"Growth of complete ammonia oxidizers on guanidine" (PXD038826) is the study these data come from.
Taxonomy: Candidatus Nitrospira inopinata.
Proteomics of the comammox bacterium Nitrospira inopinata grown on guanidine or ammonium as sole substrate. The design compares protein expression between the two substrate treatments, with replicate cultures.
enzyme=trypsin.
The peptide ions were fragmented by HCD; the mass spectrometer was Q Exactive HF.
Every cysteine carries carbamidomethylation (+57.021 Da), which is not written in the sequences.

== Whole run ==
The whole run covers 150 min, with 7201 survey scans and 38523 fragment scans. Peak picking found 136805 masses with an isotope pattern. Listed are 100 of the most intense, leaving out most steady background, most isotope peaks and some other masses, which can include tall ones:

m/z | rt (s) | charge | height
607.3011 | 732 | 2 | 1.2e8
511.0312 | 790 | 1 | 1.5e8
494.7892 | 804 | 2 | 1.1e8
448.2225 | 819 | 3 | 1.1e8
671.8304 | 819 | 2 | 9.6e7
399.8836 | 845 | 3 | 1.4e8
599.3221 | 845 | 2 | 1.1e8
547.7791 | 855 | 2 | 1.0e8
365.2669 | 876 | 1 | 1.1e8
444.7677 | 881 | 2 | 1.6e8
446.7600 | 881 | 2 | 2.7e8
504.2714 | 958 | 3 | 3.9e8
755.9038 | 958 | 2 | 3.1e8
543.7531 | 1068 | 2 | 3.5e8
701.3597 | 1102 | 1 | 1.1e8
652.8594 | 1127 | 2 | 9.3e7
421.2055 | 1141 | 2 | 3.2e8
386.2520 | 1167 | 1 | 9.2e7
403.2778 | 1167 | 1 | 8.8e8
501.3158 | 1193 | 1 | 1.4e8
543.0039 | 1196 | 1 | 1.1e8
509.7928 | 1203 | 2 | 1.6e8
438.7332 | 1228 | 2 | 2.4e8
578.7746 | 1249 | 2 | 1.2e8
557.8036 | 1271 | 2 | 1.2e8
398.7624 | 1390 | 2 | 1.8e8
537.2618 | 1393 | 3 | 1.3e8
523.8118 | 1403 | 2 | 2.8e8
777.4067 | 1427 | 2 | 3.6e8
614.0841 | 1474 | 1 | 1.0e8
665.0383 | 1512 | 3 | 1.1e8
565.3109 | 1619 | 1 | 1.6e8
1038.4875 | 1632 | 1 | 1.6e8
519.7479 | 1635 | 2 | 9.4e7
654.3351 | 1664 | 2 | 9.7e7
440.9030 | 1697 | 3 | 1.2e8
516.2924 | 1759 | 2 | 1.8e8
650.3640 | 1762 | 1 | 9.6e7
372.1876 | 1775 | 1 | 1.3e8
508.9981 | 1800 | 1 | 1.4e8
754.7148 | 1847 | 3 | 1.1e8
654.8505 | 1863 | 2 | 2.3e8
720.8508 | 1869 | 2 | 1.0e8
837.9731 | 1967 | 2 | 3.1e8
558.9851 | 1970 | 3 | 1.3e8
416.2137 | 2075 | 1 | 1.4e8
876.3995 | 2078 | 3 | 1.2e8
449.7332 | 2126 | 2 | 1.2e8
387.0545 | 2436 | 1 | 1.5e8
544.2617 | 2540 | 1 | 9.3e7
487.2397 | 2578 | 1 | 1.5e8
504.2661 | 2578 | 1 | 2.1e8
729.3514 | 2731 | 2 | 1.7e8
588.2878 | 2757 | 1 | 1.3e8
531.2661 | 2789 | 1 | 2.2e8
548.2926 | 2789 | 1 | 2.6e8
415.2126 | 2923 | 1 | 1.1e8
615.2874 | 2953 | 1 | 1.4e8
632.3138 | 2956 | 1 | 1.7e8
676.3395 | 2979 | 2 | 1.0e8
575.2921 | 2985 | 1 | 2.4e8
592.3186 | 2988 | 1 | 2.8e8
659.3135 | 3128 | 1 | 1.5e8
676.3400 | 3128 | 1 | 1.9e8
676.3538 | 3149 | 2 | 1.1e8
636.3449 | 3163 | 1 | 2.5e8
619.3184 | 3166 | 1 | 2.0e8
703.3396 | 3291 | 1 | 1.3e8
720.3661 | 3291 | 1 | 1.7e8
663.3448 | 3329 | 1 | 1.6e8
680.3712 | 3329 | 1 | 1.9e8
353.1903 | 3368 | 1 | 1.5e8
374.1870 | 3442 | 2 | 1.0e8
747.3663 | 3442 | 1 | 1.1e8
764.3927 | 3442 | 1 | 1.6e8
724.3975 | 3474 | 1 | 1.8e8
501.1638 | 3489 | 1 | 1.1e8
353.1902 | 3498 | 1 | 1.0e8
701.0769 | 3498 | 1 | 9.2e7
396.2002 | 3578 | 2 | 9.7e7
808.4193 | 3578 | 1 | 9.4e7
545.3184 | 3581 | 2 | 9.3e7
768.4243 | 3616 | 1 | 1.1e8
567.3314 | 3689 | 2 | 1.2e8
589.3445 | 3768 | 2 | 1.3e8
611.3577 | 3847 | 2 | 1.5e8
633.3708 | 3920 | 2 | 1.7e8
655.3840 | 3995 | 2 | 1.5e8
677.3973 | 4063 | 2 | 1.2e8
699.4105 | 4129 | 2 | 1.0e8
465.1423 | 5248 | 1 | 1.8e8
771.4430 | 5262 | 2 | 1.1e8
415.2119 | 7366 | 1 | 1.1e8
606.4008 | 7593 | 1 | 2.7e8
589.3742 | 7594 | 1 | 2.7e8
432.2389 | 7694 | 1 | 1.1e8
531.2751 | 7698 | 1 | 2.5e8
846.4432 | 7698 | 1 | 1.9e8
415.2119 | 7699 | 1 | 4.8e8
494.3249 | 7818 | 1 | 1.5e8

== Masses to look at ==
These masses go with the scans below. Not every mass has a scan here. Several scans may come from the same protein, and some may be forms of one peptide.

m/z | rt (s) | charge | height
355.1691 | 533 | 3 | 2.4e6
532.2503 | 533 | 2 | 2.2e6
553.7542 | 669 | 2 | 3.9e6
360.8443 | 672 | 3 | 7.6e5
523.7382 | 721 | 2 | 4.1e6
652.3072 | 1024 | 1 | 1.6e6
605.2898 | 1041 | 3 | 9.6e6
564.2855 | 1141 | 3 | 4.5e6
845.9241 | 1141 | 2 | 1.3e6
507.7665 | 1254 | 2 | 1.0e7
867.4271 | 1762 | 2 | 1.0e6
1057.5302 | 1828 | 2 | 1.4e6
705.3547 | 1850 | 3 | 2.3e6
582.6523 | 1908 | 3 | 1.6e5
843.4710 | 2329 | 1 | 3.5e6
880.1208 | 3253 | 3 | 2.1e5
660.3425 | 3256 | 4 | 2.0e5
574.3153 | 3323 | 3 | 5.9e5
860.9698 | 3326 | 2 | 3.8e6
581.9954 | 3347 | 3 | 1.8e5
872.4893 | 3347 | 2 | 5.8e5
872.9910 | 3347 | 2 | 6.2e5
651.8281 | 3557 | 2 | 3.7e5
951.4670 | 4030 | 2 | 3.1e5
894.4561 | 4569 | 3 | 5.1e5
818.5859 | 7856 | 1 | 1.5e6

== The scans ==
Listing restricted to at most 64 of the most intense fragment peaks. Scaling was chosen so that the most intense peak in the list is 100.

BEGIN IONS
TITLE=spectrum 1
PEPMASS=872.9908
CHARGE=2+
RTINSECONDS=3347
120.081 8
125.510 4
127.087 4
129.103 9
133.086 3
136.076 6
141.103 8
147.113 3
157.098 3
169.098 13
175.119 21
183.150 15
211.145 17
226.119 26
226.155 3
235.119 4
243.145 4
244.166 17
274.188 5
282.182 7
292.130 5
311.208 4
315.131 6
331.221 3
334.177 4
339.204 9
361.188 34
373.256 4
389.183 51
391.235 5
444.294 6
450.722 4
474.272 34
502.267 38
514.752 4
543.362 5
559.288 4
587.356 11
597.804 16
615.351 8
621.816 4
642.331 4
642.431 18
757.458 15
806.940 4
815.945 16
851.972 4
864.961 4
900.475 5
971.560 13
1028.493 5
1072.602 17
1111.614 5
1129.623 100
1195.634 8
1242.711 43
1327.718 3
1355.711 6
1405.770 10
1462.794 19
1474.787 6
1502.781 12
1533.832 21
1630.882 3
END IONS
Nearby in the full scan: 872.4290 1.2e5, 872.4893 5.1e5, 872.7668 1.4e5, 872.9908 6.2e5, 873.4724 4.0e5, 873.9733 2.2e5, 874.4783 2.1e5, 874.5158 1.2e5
Peak annotations: 175.119 = y1 +R, 274.188 = y2 +V, 373.256 = y3 +V, 444.294 = y4 +A, 543.362 = y5 +V, 642.431 = y6 +V, 757.458 = y7 +D, 971.560 = y9 +VD, 1072.602 = y10 +T, 1129.623 = y11 +G, 1242.711 = y12 +I, 1405.770 = y13 +Y, 1462.794 = y14 +G, 1533.832 = y15 +A, 1630.882 = y16 +P, 815.945 = y16++, 211.145 = b2 +IP, 282.182 = b3 +A, 339.204 = b4 +G, 502.267 = b5 +Y, 615.351 = b6 +I, 1111.614 = y11-H2O, 806.940 = y16-H2O++, 183.150 = a2, 311.208 = a4, 474.272 = a5, 587.356 = a6, 141.103 = internal-PA-CO, 169.098 = internal-PA, 226.119 = internal-PAG, 292.130 = internal-AGY, 334.177 = internal-GYI, 389.183 = internal-PAGY, 559.288 = internal-PAGYIG, 136.076 = immonium Y
ID: IPAGYIGTVDDVVAVVR selected as M+1 [confident, 99%]
From: 3-oxoacyl-(Acyl-carrier-protein) reductase (fabG, A0A0S4KPE4, Candidatus Nitrospira)

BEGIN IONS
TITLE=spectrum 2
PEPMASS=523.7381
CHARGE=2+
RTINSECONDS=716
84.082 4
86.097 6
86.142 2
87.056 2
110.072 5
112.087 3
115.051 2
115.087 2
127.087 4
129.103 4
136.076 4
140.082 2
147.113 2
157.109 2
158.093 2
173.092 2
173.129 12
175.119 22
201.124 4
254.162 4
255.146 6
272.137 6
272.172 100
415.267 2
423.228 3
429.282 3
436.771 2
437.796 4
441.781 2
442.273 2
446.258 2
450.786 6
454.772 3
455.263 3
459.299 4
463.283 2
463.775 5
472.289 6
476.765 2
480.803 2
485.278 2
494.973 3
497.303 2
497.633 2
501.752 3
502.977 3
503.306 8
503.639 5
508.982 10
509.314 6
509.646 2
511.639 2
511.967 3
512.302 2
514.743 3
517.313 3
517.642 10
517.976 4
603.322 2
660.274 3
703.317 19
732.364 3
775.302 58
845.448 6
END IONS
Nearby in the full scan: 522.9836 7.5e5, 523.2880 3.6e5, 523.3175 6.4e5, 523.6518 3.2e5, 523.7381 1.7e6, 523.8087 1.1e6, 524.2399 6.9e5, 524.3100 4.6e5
Peak annotations: 175.119 = y1 +R, 272.172 = y2 +P, 660.274 = b5, 775.302 = b6 +D, 157.109 = y1-H2O, 158.093 = y1-NH3, 254.162 = y2-H2O, 255.146 = y2-NH3, 272.137 = internal-DR, 87.056 = immonium N, 112.087 = immonium R-NH3, 136.076 = immonium Y
ID: (-17.03)-QNYDRDPR [probable, 85%]
From: Glutamine synthetase (glnA, A0A0S4KQM4, Candidatus Nitrospira)

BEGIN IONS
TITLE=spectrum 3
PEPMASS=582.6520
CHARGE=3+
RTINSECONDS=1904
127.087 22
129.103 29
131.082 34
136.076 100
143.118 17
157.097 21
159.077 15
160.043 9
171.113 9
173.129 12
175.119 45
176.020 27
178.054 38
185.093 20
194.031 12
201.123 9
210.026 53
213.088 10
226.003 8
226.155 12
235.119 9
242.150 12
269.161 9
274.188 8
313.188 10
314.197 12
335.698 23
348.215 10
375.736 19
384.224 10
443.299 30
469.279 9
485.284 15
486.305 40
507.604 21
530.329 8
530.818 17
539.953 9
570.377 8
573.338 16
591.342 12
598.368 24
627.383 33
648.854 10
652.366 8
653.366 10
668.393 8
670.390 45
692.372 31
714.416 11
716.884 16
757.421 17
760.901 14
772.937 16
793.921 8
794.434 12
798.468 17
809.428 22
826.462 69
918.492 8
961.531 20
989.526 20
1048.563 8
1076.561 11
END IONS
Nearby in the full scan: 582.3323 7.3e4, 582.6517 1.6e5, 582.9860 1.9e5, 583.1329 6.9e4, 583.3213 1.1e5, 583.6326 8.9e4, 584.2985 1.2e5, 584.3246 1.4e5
Peak annotations: 486.305 = y4, 573.338 = y5 +S, 670.390 = y6 +P, 335.698 = y6++, 757.421 = y7 +S, 794.434 = y14++, 159.077 = b2 +SA, 485.284 = b5 +GIR, 598.368 = b6 +I, 348.215 = b7++ +P, 826.462 = b8 +M, 989.526 = b9 +Y, 1076.561 = b10 +S, 129.103 = y1-H2O, 201.123 = y2-NH3, 469.279 = y4-NH3, 653.366 = y6-NH3, 809.428 = b8-NH3, 131.082 = a2, 570.377 = a6, 798.468 = a8, 961.531 = a9, 1048.563 = a10, 143.118 = internal-GI-CO, 157.097 = internal-SP-CO, 171.113 = internal-GI, 185.093 = internal-SP, 242.150 = internal-AGI, 269.161 = internal-PK(+43.01), 136.076 = immonium Y
ID: SAGIRIPMYSPSPK(+43.01)AK [probable, 85%]
From: Glutamine synthetase (glnA, A0A0S4KQM4, Candidatus Nitrospira)

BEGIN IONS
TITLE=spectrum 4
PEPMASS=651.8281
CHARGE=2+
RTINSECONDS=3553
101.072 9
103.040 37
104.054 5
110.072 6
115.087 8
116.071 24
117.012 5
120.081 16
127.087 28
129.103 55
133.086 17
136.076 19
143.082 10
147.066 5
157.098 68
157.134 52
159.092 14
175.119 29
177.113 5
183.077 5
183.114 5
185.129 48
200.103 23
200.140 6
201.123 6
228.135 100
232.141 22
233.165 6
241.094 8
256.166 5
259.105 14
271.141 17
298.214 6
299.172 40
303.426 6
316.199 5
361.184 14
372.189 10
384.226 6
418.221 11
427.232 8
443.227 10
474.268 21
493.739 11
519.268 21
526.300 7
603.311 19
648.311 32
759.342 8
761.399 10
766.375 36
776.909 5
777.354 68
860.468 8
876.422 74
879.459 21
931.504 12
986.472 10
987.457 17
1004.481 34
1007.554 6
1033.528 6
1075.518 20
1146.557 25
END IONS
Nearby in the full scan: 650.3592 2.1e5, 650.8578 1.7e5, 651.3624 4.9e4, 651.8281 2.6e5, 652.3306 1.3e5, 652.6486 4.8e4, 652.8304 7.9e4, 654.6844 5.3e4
Peak annotations: 175.119 = y1 +R, 232.141 = y2 +G, 418.221 = y3 +W, 519.268 = y4 +T, 648.311 = y5 +E, 777.354 = y6 +E, 876.422 = y7 +V, 1004.481 = y8 +Q, 1075.518 = y9 +A, 1146.557 = y10 +A, 157.098 = b1 +(+43.01)-L, 228.135 = b2 +A, 299.172 = b3 +A, 427.232 = b4 +Q, 526.300 = b5 +V, 759.342 = y6-H2O, 986.472 = y8-H2O, 987.457 = y8-NH3, 493.739 = y8-H2O++, 766.375 = b7-H2O, 129.103 = a1, 200.140 = a2, 115.087 = internal-AA-CO, 143.082 = internal-AA, 200.103 = internal-AQ, 271.141 = internal-AAQ, 101.072 = immonium Q, 159.092 = immonium W
ID: (+43.01)-LAAQVEETWGR [probable, 90%]
From: 3-oxoacyl-(Acyl-carrier-protein) reductase (fabG, A0A0S4KPE4, Candidatus Nitrospira)

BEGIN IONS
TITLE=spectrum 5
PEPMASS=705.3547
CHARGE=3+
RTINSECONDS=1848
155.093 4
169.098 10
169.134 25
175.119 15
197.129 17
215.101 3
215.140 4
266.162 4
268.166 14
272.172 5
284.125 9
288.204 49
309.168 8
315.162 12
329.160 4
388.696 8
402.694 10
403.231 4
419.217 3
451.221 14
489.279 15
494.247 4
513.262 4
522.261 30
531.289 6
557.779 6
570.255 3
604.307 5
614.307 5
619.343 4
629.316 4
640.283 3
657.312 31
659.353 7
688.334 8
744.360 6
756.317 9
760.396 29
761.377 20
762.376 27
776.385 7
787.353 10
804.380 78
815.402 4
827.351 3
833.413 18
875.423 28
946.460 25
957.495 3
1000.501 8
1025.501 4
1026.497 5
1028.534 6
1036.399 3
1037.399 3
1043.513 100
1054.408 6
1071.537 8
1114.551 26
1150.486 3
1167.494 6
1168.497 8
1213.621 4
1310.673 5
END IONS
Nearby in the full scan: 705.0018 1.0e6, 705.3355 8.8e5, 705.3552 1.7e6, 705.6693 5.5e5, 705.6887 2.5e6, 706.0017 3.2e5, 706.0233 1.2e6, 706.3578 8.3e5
Peak annotations: 175.119 = y1 +R, 288.204 = y2 +I, 403.231 = y3 +D, 531.289 = y4 +Q, 659.353 = y5 +Q, 760.396 = y6 +T, 875.423 = y7 +D, 946.460 = y8 +A, 1043.513 = y9 +P, 522.261 = y9++, 1114.551 = y10 +A, 557.779 = y10++, 1213.621 = y11 +V, 1310.673 = y12 +P, 309.168 = b2 +HK(+43.01), 494.247 = b4 +QG, 657.312 = b5 +Y, 329.160 = b5++, 804.380 = b6 +F, 402.694 = b6++, 451.221 = b7++ +P, 1000.501 = b8 +V, 1071.537 = b9 +A, 1025.501 = y9-H2O, 1026.497 = y9-NH3, 419.217 = b3-H2O, 640.283 = b5-NH3, 787.353 = b6-NH3, 629.316 = a5, 776.385 = a6, 169.098 = internal-AP, 169.134 = internal-PV-CO, 197.129 = internal-PV, 268.166 = internal-PVA, 284.125 = internal-PAD
ID: HK(+43.01)QGYFPVAPADTQQDIR [likely, 70%]; (+43.01)-HKQGYFPVAPADTQQDIR [unlikely, 15%]
From: Glutamine synthetase (glnA, A0A0S4KQM4, Candidatus Nitrospira)

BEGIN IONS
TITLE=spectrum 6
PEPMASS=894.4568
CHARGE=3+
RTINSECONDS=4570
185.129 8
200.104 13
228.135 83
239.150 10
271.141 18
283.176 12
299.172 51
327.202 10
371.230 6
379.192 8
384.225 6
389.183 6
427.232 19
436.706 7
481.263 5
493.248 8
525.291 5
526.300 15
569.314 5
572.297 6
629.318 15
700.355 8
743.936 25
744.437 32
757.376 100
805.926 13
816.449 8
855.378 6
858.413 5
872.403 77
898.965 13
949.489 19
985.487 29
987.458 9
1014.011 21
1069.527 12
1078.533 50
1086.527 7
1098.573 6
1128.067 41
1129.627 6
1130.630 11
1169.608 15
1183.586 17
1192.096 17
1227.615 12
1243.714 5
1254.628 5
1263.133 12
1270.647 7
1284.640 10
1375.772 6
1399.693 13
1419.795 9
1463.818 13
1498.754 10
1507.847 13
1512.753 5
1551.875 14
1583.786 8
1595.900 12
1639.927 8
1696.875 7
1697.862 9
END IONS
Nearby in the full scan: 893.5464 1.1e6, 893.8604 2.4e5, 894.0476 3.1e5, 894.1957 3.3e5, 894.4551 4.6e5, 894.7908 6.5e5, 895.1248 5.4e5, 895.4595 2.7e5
Peak annotations: 572.297 = y4, 629.318 = y5 +G, 700.355 = y6 +A, 757.376 = y7 +G, 379.192 = y7++, 1284.640 = y23++, 185.129 = b2 +LA, 384.225 = b4 +AQ, 1697.862 = b15
ID: LAAQVE(+43.99)ETWGRIDALINGAGPYHR [unlikely, 20%]; LAAQVEE(+43.99)TWGRIDALINGAGPYHR [unlikely, 20%]
From: 3-oxoacyl-(Acyl-carrier-protein) reductase (fabG, A0A0S4KPE4, Candidatus Nitrospira), if the peptide is right

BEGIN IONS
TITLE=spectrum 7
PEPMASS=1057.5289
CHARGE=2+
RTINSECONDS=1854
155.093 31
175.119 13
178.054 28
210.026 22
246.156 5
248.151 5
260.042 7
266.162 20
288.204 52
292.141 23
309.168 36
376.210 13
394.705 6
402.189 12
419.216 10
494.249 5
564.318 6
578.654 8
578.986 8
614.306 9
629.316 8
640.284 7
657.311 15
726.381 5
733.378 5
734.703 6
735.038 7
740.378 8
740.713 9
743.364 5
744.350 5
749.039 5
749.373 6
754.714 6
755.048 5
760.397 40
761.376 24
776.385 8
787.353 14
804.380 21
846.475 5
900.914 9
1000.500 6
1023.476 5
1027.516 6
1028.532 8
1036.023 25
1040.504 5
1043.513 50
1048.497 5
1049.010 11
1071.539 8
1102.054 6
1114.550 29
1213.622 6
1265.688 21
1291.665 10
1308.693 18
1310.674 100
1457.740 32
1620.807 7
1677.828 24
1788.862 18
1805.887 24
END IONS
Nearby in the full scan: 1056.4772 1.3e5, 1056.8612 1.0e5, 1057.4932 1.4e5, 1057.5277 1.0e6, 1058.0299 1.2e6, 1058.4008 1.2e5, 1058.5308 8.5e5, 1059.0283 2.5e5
Peak annotations: 175.119 = y1 +R, 288.204 = y2 +I, 760.397 = y6, 1043.513 = y9 +PAD, 1114.550 = y10 +A, 1213.622 = y11 +V, 1310.674 = y12 +P, 1457.740 = y13 +F, 1620.807 = y14 +Y, 1677.828 = y15 +G, 1805.887 = y16 +Q, 309.168 = b2 +HK(+43.01), 494.249 = b4 +QG, 657.311 = b5 +Y, 804.380 = b6 +F, 1000.500 = b8 +PV, 1071.539 = b9 +A, 743.364 = y6-NH3, 1788.862 = y16-NH3, 292.141 = b2-NH3, 419.216 = b3-H2O, 640.284 = b5-NH3, 787.353 = b6-NH3, 629.316 = a5, 776.385 = a6, 1049.010 = parent-NH3++
ID: HK(+43.01)QGYFPVAPADTQQDIR [likely, 80%]; (+43.01)-HKQGYFPVAPADTQQDIR [unlikely, 10%]
From: Glutamine synthetase (glnA, A0A0S4KQM4, Candidatus Nitrospira)

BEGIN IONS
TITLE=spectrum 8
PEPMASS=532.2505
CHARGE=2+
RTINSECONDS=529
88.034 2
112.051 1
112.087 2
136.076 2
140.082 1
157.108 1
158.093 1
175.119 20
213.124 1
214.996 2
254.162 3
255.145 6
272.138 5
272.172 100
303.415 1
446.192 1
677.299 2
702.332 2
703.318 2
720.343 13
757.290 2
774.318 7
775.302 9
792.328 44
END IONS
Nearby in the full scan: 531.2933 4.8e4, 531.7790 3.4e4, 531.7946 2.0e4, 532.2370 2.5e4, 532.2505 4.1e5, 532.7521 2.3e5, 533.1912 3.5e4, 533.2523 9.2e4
Compared with scan 2, the neutral mass is about 17.02 Da heavier. The peaks in common include scan 2's y1 and y2. Moved by the same mass: that scan's b5 to 677.299, b6 to 792.328.
Peak annotations: 175.119 = y1 +R, 272.172 = y2 +P, 677.299 = b5, 792.328 = b6 +D, 157.108 = y1-H2O, 158.093 = y1-NH3, 254.162 = y2-H2O, 255.145 = y2-NH3, 774.318 = b6-H2O, 775.302 = b6-NH3, 272.138 = internal-DR, 112.087 = immonium R-NH3, 136.076 = immonium Y
ID: QNYDRDPR [probable, 85%]
From: Glutamine synthetase (glnA, A0A0S4KQM4, Candidatus Nitrospira)

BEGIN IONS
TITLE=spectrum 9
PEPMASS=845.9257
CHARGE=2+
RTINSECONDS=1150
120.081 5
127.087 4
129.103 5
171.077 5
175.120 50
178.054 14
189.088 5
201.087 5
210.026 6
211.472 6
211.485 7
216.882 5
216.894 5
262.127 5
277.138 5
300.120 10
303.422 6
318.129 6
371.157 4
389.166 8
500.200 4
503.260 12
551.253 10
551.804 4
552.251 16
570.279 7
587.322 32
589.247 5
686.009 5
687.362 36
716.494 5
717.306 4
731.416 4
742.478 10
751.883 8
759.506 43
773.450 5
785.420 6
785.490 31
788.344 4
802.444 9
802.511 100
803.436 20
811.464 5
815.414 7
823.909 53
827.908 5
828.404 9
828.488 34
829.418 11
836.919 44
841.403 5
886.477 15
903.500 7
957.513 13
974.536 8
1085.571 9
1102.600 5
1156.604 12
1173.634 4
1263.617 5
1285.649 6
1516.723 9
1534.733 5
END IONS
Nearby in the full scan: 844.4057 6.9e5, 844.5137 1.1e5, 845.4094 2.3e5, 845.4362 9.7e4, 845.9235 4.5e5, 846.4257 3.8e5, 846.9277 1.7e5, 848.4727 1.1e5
Peak annotations: 175.120 = y1 +R, 731.416 = y6, 903.500 = y8 +TA, 974.536 = y9 +A, 1102.600 = y10 +Q, 551.804 = y10++, 1173.634 = y11 +A, 587.322 = y11++, 687.362 = y13++ +AE, 751.883 = y14++ +E, 189.088 = b2 +TS, 318.129 = b3 +E, 389.166 = b4 +A, 589.247 = b6 +EA, 717.306 = b7 +Q, 788.344 = b8 +A, 1516.723 = b15, 785.420 = y7-NH3, 886.477 = y8-NH3, 957.513 = y9-NH3, 1085.571 = y10-NH3, 1156.604 = y11-NH3, 1285.649 = y12-NH3, 171.077 = b2-H2O, 300.120 = b3-H2O, 371.157 = b4-H2O, 500.200 = b5-H2O, 836.919 = parent-H2O++, 201.087 = internal-EA
ID: TSEAEAQATASAIRER [confident, 99%]
From: 3-oxoacyl-(Acyl-carrier-protein) reductase (fabG, A0A0S4KPE4, Candidatus Nitrospira)

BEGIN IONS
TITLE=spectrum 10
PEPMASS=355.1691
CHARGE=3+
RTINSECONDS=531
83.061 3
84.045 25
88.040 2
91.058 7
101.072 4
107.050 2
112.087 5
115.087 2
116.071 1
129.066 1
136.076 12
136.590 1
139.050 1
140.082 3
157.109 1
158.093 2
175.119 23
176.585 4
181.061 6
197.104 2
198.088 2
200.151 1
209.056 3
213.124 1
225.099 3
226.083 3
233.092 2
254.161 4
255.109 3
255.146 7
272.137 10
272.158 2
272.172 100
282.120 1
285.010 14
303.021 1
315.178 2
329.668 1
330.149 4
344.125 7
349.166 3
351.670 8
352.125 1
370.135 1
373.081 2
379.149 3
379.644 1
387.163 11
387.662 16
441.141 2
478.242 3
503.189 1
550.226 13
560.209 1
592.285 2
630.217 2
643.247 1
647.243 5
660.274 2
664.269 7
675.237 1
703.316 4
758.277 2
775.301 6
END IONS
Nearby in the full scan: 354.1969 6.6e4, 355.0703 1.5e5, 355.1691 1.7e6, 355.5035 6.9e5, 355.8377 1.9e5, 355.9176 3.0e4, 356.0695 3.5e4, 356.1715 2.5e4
Peak annotations: 175.119 = y1 +R, 272.172 = y2 +P, 136.590 = y2++, 329.668 = y5++ +DRD, 157.109 = y1-H2O, 158.093 = y1-NH3, 254.161 = y2-H2O, 255.146 = y2-NH3, 225.099 = b2-H2O, 226.083 = b2-NH3, 503.189 = b4-H2O, 660.274 = b5-NH3, 330.149 = b5-H2O++, 775.301 = b6-NH3, 387.662 = b6-H2O++, 101.072 = a1, 349.166 = parent-H2O+++, 272.137 = internal-DR, 387.163 = internal-DRD, 550.226 = internal-YDRD, 84.045 = immonium Q-NH3, 88.040 = immonium D, 112.087 = immonium R-NH3, 136.076 = immonium Y
ID: QNYDRDPR [probable, 95%]
From: Glutamine synthetase (glnA, A0A0S4KQM4, Candidatus Nitrospira)

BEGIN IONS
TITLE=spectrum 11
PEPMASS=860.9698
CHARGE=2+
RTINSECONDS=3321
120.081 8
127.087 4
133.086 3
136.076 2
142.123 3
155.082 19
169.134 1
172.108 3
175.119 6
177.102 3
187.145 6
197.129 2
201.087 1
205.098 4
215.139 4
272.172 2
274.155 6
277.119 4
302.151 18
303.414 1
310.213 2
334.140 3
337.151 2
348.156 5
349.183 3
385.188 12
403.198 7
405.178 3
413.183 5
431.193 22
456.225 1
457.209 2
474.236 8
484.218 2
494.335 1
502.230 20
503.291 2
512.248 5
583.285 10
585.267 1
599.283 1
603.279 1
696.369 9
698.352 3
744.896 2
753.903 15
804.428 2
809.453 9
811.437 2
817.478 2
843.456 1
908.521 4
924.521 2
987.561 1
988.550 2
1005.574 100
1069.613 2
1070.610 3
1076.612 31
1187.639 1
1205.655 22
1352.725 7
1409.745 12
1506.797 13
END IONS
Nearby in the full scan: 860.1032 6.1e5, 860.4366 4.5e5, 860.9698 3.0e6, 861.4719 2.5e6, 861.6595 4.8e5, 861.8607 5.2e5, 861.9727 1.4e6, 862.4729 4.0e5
Peak annotations: 175.119 = y1 +R, 349.183 = y3 +SS, 512.248 = y4 +Y, 583.285 = y5 +A, 696.369 = y6 +L, 809.453 = y7 +L, 908.521 = y8 +V, 1005.574 = y9 +P, 503.291 = y9++, 1076.612 = y10 +A, 1205.655 = y11 +E, 1352.725 = y12 +F, 1409.745 = y13 +G, 1506.797 = y14 +P, 753.903 = y14++, 804.428 = y15++ +T, 215.139 = b2 +IT, 987.561 = y9-H2O, 988.550 = y9-NH3, 1187.639 = y11-H2O, 744.896 = y14-H2O++, 197.129 = b2-H2O, 698.352 = b7-H2O, 187.145 = a2, 127.087 = internal-PG-CO, 155.082 = internal-PG, 177.102 = internal-GF-CO, 201.087 = internal-EA, 205.098 = internal-GF, 277.119 = internal-FE, 302.151 = internal-PGF, 310.213 = internal-PVL, 334.140 = internal-GFE, 348.156 = internal-FEA, 403.198 = internal-TPGF, 405.178 = internal-GFEA, 431.193 = internal-PGFE, 494.335 = internal-PVLLA, 502.230 = internal-PGFEA, 599.283 = internal-PGFEAP, 120.081 = immonium F, 136.076 = immonium Y
ID: ITPGFEAPVLLAYSSR [confident, 99%]
From: Glutamine synthetase (glnA, A0A0S4KQM4, Candidatus Nitrospira)

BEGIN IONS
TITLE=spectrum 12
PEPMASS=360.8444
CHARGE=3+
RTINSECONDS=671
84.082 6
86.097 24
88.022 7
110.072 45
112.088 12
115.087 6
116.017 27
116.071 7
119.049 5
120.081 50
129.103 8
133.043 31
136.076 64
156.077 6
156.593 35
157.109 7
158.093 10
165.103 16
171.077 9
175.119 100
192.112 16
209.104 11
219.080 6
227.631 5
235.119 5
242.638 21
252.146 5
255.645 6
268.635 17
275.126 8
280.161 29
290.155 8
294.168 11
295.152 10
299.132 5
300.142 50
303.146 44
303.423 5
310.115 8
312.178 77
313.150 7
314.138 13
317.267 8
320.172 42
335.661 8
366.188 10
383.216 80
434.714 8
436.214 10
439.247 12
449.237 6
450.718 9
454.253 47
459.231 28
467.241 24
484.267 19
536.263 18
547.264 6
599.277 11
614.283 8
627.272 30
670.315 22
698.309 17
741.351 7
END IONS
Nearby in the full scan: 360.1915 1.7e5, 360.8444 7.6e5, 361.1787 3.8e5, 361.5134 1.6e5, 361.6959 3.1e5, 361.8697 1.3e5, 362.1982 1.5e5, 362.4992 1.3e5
Peak annotations: 175.119 = y1 +R, 312.178 = y2 +H, 156.593 = y2++, 383.216 = y3 +A, 192.112 = y3++, 454.253 = y4 +A, 227.631 = y4++, 614.283 = y5 +C, 459.231 = y7++ +RF, 320.172 = b2 +YR, 467.241 = b3 +F, 627.272 = b4 +C, 314.138 = b4++, 698.309 = b5 +A, 157.109 = y1-H2O, 158.093 = y1-NH3, 294.168 = y2-H2O, 295.152 = y2-NH3, 366.188 = y3-NH3, 299.132 = y5-NH3++, 450.718 = y7-NH3++, 303.146 = b2-NH3, 439.247 = a3, 599.277 = a4, 670.315 = a5, 209.104 = internal-AH, 110.072 = immonium H, 112.088 = immonium R-NH3, 120.081 = immonium F, 133.043 = immonium C(cam), 136.076 = immonium Y
ID: YRFCAAHR [confident, 99%]
From: 6-carboxy-5,6,7,8-tetrahydropterin synthase (pts, A0A0S4KS13, Candidatus Nitrospira)

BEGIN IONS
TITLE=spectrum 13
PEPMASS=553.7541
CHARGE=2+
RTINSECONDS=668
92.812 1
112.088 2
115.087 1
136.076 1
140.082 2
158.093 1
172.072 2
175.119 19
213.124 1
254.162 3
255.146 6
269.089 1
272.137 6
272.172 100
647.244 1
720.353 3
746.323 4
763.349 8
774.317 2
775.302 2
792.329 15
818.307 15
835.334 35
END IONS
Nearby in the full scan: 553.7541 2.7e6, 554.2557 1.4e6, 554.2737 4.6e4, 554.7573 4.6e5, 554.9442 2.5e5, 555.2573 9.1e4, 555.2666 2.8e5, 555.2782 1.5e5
Peak annotations: 175.119 = y1 +R, 272.172 = y2 +P, 172.072 = b1 +(+43.01)-Q, 835.334 = b6, 158.093 = y1-NH3, 254.162 = y2-H2O, 255.146 = y2-NH3, 269.089 = b2-NH3, 818.307 = b6-NH3, 272.137 = internal-DR, 112.088 = immonium R-NH3, 136.076 = immonium Y
ID: (+43.01)-QNYDRDPR [possible, 40%]
From: Glutamine synthetase (glnA, A0A0S4KQM4, Candidatus Nitrospira), if the peptide is right

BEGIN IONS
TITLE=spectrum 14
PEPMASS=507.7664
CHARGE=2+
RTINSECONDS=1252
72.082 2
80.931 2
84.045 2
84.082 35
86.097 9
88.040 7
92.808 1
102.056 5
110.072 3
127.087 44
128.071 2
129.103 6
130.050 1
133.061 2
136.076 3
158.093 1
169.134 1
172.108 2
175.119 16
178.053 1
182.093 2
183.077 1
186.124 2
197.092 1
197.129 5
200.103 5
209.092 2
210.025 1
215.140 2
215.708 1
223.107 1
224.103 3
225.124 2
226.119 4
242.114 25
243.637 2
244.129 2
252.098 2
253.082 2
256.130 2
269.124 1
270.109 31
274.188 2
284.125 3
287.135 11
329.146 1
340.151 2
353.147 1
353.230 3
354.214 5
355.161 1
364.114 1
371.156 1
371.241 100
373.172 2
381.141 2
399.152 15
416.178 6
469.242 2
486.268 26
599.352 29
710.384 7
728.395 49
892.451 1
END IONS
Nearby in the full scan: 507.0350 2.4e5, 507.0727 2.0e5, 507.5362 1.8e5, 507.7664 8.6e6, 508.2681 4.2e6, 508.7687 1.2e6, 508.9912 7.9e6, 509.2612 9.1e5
Peak annotations: 175.119 = y1 +R, 274.188 = y2 +V, 371.241 = y3 +P, 486.268 = y4 +D, 243.637 = y4++, 599.352 = y5 +I, 728.395 = y6 +E, 287.135 = b2 +DK(+43.01), 416.178 = b3 +E, 158.093 = y1-NH3, 353.230 = y3-H2O, 354.214 = y3-NH3, 469.242 = y4-NH3, 710.384 = y6-H2O, 269.124 = b2-H2O, 270.109 = b2-NH3, 399.152 = b3-NH3, 256.130 = b4-H2O++, 88.040 = a1, 169.134 = internal-PV-CO, 197.129 = internal-PV, 72.082 = immonium V, 84.045 = immonium E-H2O, 86.097 = immonium L/I, 102.056 = immonium E
ID: DK(+43.01)EIDPVR [likely, 80%]; (+43.01)-DKEIDPVR [unlikely, 10%]
From: Glutamine synthetase (glnA, A0A0S4KQM4, Candidatus Nitrospira)

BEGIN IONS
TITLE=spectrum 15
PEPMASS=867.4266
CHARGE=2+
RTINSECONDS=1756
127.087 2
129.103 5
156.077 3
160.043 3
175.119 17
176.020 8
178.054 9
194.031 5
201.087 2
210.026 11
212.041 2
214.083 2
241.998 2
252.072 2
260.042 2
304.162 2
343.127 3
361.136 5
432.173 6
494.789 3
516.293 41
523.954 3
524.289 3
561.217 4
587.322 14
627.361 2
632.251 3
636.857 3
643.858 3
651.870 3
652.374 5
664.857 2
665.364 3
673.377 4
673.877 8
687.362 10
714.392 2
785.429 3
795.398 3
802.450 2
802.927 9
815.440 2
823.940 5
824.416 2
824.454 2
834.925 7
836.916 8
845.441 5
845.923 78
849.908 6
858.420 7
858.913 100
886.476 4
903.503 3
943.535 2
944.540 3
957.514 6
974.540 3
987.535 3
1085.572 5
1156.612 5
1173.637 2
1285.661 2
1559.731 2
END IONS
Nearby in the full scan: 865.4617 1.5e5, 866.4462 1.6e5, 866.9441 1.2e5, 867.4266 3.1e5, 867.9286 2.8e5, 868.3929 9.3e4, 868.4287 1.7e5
Relative to scan 9, this peptide measures about 43.00 Da heavier. Recurring here: scan 9's y1, y8, y9, y11, y11++ and y13++. Shifted by that mass: that scan's b3 to 361.136, b4 to 432.173, b6 to 632.251, b15 to 1559.731.
Peak annotations: 175.119 = y1 +R, 304.162 = y2 +E, 802.450 = y7, 903.503 = y8 +T, 974.540 = y9 +A, 1173.637 = y11 +AQ, 587.322 = y11++, 687.362 = y13++ +AE, 795.398 = y15++ +SE, 361.136 = b3 +(+43.01)-TSE, 432.173 = b4 +A, 561.217 = b5 +E, 632.251 = b6 +A, 1559.731 = b15, 627.361 = y5-NH3, 714.392 = y6-NH3, 785.429 = y7-NH3, 886.476 = y8-NH3, 957.514 = y9-NH3, 1085.572 = y10-NH3, 1156.612 = y11-NH3, 1285.661 = y12-NH3, 214.083 = b2-H2O, 343.127 = b3-H2O, 858.420 = parent-H2O++, 858.913 = parent-NH3++, 201.087 = internal-EA
ID: (+43.01)-TSEAEAQATASAIRER [probable, 90%]
From: 3-oxoacyl-(Acyl-carrier-protein) reductase (fabG, A0A0S4KPE4, Candidatus Nitrospira)

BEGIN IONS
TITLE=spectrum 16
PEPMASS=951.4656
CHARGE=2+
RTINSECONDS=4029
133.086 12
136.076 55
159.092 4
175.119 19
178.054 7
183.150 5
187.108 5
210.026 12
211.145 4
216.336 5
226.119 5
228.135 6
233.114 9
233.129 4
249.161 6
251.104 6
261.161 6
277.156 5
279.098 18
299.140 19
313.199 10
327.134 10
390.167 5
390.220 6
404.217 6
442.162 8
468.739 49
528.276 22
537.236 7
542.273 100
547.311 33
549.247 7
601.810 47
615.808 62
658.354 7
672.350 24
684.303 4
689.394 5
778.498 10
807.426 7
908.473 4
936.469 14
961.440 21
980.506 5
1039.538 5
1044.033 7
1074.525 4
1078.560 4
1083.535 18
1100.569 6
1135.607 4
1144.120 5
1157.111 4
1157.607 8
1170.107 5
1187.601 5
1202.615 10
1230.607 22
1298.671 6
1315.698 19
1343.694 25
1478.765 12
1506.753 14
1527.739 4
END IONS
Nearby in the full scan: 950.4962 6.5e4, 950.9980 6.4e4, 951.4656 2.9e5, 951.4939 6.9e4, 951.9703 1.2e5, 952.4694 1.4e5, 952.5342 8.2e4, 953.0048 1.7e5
Peak annotations: 233.114 = y2 +DV, 313.199 = b2 +(+43.01)-LR, 547.311 = b4 +PH, 807.426 = b6 +PY, 936.469 = b7 +E, 468.739 = b7++, 1083.535 = b8 +F, 542.273 = b8++, 1230.607 = b9 +F, 615.808 = b9++, 1343.694 = b10 +L, 672.350 = b10++, 1506.753 = b11 +Y, 908.473 = a7, 1202.615 = a9, 1315.698 = a10, 1478.765 = a11, 249.161 = internal-LY-CO, 251.104 = internal-YD-CO, 261.161 = internal-FL, 277.156 = internal-LY, 279.098 = internal-YD, 299.140 = internal-YY-CO, 327.134 = internal-YY, 390.167 = internal-PYE, 442.162 = internal-YYD, 537.236 = internal-PYEF, 684.303 = internal-PYEFF, 136.076 = immonium Y
ID: (+43.01)-LRPHPYEFFLYYDV [likely, 80%]
From: Glutamine synthetase (glnA, A0A0S4KQM4, Candidatus Nitrospira), if the peptide is right

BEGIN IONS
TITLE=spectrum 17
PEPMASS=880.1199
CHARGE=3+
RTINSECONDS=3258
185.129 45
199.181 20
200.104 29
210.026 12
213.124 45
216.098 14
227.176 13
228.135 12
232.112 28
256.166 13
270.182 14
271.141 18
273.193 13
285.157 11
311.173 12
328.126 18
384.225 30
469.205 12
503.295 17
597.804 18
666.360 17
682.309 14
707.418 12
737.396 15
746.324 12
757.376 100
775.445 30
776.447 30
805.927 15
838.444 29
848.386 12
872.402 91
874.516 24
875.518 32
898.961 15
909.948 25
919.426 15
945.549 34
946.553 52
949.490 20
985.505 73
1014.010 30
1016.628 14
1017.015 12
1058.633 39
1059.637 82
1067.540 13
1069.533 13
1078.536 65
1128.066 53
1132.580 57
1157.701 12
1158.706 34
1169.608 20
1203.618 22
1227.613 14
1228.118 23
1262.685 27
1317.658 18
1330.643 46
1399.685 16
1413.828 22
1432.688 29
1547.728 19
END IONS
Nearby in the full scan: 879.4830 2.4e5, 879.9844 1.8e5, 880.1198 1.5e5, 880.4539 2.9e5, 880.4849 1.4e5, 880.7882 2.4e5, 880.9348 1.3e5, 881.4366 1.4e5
Peak annotations: 757.376 = y7, 872.402 = y8 +N(+0.98), 1169.608 = y11 +ALI, 805.927 = y15++, 898.961 = y16++ +W, 949.490 = y17++ +T, 1014.010 = y18++ +E, 1078.536 = y19++ +E, 1128.066 = y20++ +V, 1227.613 = y22++ +AQ, 185.129 = b2 +LA, 256.166 = b3 +A, 384.225 = b4 +Q, 1069.533 = y19-H2O++, 271.141 = internal-AAQ, 1228.118 = y22++ M+1
ID: LAAQVEETWGRIDALIN(+0.98)GAGPYHR [probable, 90%]
From: 3-oxoacyl-(Acyl-carrier-protein) reductase (fabG, A0A0S4KPE4, Candidatus Nitrospira)

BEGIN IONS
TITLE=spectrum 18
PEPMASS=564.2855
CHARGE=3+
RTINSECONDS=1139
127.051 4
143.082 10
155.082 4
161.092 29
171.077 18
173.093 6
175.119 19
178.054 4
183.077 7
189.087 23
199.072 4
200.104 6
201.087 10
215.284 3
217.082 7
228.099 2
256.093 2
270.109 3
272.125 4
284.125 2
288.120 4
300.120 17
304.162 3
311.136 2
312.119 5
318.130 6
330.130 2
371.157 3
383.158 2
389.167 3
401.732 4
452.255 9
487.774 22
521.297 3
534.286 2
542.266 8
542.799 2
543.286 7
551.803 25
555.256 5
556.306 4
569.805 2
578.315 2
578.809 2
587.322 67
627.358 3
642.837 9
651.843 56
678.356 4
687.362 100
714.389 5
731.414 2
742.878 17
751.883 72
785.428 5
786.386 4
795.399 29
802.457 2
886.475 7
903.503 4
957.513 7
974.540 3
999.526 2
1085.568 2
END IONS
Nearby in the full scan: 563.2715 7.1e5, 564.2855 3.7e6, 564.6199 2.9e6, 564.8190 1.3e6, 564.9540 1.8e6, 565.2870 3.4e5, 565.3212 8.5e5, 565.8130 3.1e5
The same neutral mass as scan 9, at another charge and at about the same time. Recurring here: scan 9's y1, y6, y8, y9, y10++, y11++, y13++ and y14++.
Peak annotations: 175.119 = y1 +R, 304.162 = y2 +E, 731.414 = y6, 802.457 = y7 +A, 401.732 = y7++, 903.503 = y8 +T, 452.255 = y8++, 974.540 = y9 +A, 487.774 = y9++, 551.803 = y10++ +Q, 587.322 = y11++ +A, 651.843 = y12++ +E, 687.362 = y13++ +A, 751.883 = y14++ +E, 795.399 = y15++ +S, 189.087 = b2 +TS, 318.130 = b3 +E, 389.167 = b4 +A, 627.358 = y5-NH3, 714.389 = y6-NH3, 785.428 = y7-NH3, 886.475 = y8-NH3, 957.513 = y9-NH3, 1085.568 = y10-NH3, 542.799 = y10-H2O++, 543.286 = y10-NH3++, 578.315 = y11-H2O++, 578.809 = y11-NH3++, 642.837 = y12-H2O++, 678.356 = y13-H2O++, 742.878 = y14-H2O++, 171.077 = b2-H2O, 300.120 = b3-H2O, 371.157 = b4-H2O, 161.092 = a2, 155.082 = internal-AT-H2O, 173.093 = internal-AT, 183.077 = internal-EA-H2O, 199.072 = internal-SE-H2O, 200.104 = internal-AQ, 201.087 = internal-EA, 217.082 = internal-SE, 270.109 = internal-SEA-H2O, 272.125 = internal-AEA, 288.120 = internal-SEA, 312.119 = internal-EAE-H2O, 330.130 = internal-EAE
ID: TSEAEAQATASAIRER [confident, 99%]
From: 3-oxoacyl-(Acyl-carrier-protein) reductase (fabG, A0A0S4KPE4, Candidatus Nitrospira)

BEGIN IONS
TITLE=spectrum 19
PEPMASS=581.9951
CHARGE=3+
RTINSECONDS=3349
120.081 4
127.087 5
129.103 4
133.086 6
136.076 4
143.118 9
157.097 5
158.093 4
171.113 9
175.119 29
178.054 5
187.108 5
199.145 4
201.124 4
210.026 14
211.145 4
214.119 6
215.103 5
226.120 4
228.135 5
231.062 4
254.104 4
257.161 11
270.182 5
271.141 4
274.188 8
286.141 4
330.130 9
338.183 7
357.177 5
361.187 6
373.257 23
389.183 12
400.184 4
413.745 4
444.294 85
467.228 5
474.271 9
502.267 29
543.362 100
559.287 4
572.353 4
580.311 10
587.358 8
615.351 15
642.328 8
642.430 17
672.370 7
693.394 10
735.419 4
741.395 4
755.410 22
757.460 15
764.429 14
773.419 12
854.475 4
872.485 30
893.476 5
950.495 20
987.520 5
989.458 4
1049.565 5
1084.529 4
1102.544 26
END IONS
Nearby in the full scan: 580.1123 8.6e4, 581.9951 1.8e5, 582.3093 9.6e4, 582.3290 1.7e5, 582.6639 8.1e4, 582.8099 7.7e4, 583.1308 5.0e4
Peak annotations: 175.119 = y1 +R, 274.188 = y2 +V, 373.257 = y3 +V, 444.294 = y4 +A, 543.362 = y5 +V, 642.430 = y6 +V, 757.460 = y7 +D, 211.145 = b2 +IP, 502.267 = b5 +AGY, 615.351 = b6 +I, 672.370 = b7 +G, 773.419 = b8 +T, 872.485 = b9 +V, 987.520 = b10 +D, 1102.544 = b11 +D, 158.093 = y1-NH3, 257.161 = y2-NH3, 755.410 = b8-H2O, 854.475 = b9-H2O, 1084.529 = b11-H2O, 474.271 = a5, 587.358 = a6, 143.118 = internal-IG-CO, 171.113 = internal-IG, 187.108 = internal-VD-CO, 199.145 = internal-VV, 201.124 = internal-TV, 215.103 = internal-VD, 226.120 = internal-PAG, 231.062 = internal-DD, 270.182 = internal-VVA, 330.130 = internal-VDD, 389.183 = internal-PAGY, 559.287 = internal-PAGYIG, 136.076 = immonium Y
ID: IPAGYIGTVDDVVAVVR [confident, 98%]
From: 3-oxoacyl-(Acyl-carrier-protein) reductase (fabG, A0A0S4KPE4, Candidatus Nitrospira)

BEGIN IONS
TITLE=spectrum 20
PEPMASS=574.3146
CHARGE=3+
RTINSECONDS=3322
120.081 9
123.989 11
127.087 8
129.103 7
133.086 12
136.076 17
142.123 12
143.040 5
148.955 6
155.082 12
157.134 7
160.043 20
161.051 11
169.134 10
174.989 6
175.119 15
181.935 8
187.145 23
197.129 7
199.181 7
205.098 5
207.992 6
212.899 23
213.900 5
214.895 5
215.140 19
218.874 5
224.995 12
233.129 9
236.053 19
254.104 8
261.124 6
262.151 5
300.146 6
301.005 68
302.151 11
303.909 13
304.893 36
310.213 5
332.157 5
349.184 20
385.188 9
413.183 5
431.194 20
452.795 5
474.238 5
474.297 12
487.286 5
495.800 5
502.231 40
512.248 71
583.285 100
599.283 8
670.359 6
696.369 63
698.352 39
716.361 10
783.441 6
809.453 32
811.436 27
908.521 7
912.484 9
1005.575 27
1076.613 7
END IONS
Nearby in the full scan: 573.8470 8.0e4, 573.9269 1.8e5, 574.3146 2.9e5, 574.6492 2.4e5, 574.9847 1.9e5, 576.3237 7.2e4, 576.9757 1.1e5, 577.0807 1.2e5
The same neutral mass as scan 11, at another charge and at about the same time. Recurring here: that scan's y3, y4, y5, y6, y7, y8, y9 and y10.
Peak annotations: 175.119 = y1 +R, 262.151 = y2 +S, 349.184 = y3 +S, 512.248 = y4 +Y, 583.285 = y5 +A, 696.369 = y6 +L, 809.453 = y7 +L, 908.521 = y8 +V, 1005.575 = y9 +P, 1076.613 = y10 +A, 215.140 = b2 +IT, 716.361 = b7, 912.484 = b9 +PV, 332.157 = y3-NH3, 197.129 = b2-H2O, 698.352 = b7-H2O, 187.145 = a2, 127.087 = internal-PG-CO, 155.082 = internal-PG, 205.098 = internal-GF, 302.151 = internal-PGF, 310.213 = internal-PVL, 431.194 = internal-PGFE, 502.231 = internal-PGFEA, 599.283 = internal-PGFEAP, 120.081 = immonium F, 136.076 = immonium Y
ID: ITPGFEAPVLLAYSSR [confident, 99%]
From: Glutamine synthetase (glnA, A0A0S4KQM4, Candidatus Nitrospira)

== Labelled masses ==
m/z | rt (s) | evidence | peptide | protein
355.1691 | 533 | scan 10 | QNYDRDPR | glnA
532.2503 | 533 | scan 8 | QNYDRDPR | glnA
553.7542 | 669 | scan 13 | (+43.01)-QNYDRDPR (only a guess) | glnA, if the peptide is right
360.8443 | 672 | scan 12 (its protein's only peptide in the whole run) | YRFCAAHR | pts (rests on one peptide)
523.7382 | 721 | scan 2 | (-17.03)-QNYDRDPR | glnA
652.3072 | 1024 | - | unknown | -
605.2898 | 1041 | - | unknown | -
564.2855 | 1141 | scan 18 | TSEAEAQATASAIRER | fabG
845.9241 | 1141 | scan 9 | TSEAEAQATASAIRER | fabG
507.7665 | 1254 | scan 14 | DK(+43.01)EIDPVR (site uncertain) | glnA
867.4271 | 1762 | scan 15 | (+43.01)-TSEAEAQATASAIRER | fabG
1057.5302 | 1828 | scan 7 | HK(+43.01)QGYFPVAPADTQQDIR (site uncertain) | glnA
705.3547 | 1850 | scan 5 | HK(+43.01)QGYFPVAPADTQQDIR (site uncertain) | glnA
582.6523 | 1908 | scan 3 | SAGIRIPMYSPSPK(+43.01)AK | glnA
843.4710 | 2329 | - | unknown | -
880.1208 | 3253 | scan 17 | LAAQVEETWGRIDALIN(+0.98)GAGPYHR | fabG
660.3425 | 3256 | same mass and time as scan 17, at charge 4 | LAAQVEETWGRIDALIN(+0.98)GAGPYHR | fabG
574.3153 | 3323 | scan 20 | ITPGFEAPVLLAYSSR | glnA
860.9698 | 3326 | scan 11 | ITPGFEAPVLLAYSSR | glnA
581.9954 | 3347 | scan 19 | IPAGYIGTVDDVVAVVR | fabG
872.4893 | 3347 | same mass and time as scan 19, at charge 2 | IPAGYIGTVDDVVAVVR | fabG
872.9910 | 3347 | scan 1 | IPAGYIGTVDDVVAVVR selected as M+1 | fabG
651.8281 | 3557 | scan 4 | (+43.01)-LAAQVEETWGR | fabG
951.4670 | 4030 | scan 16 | (+43.01)-LRPHPYEFFLYYDV (uncertain) | glnA, if the peptide is right
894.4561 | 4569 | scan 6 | LAAQVE(+43.99)ETWGRIDALINGAGPYHR (only a guess) | fabG, if the peptide is right
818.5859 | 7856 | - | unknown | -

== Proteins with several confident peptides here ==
- Scans 1, 4, 9, 15, 17, 18 and 19: 4 peptides of 3-oxoacyl-(Acyl-carrier-protein) reductase (fabG, A0A0S4KPE4, Candidatus Nitrospira). These scans cover residues 36-51, 71-94 and 205-221 of its 244 residues. Scan 6 may belong here too.
- Scans 2, 3, 5, 7, 8, 10, 11, 14 and 20: 5 peptides of Glutamine synthetase (glnA, A0A0S4KQM4, Candidatus Nitrospira). These scans cover residues 99-106, 174-191, 321-336, 339-354 and 448-455 of its 469 residues. Scans 13 and 16 may belong here too.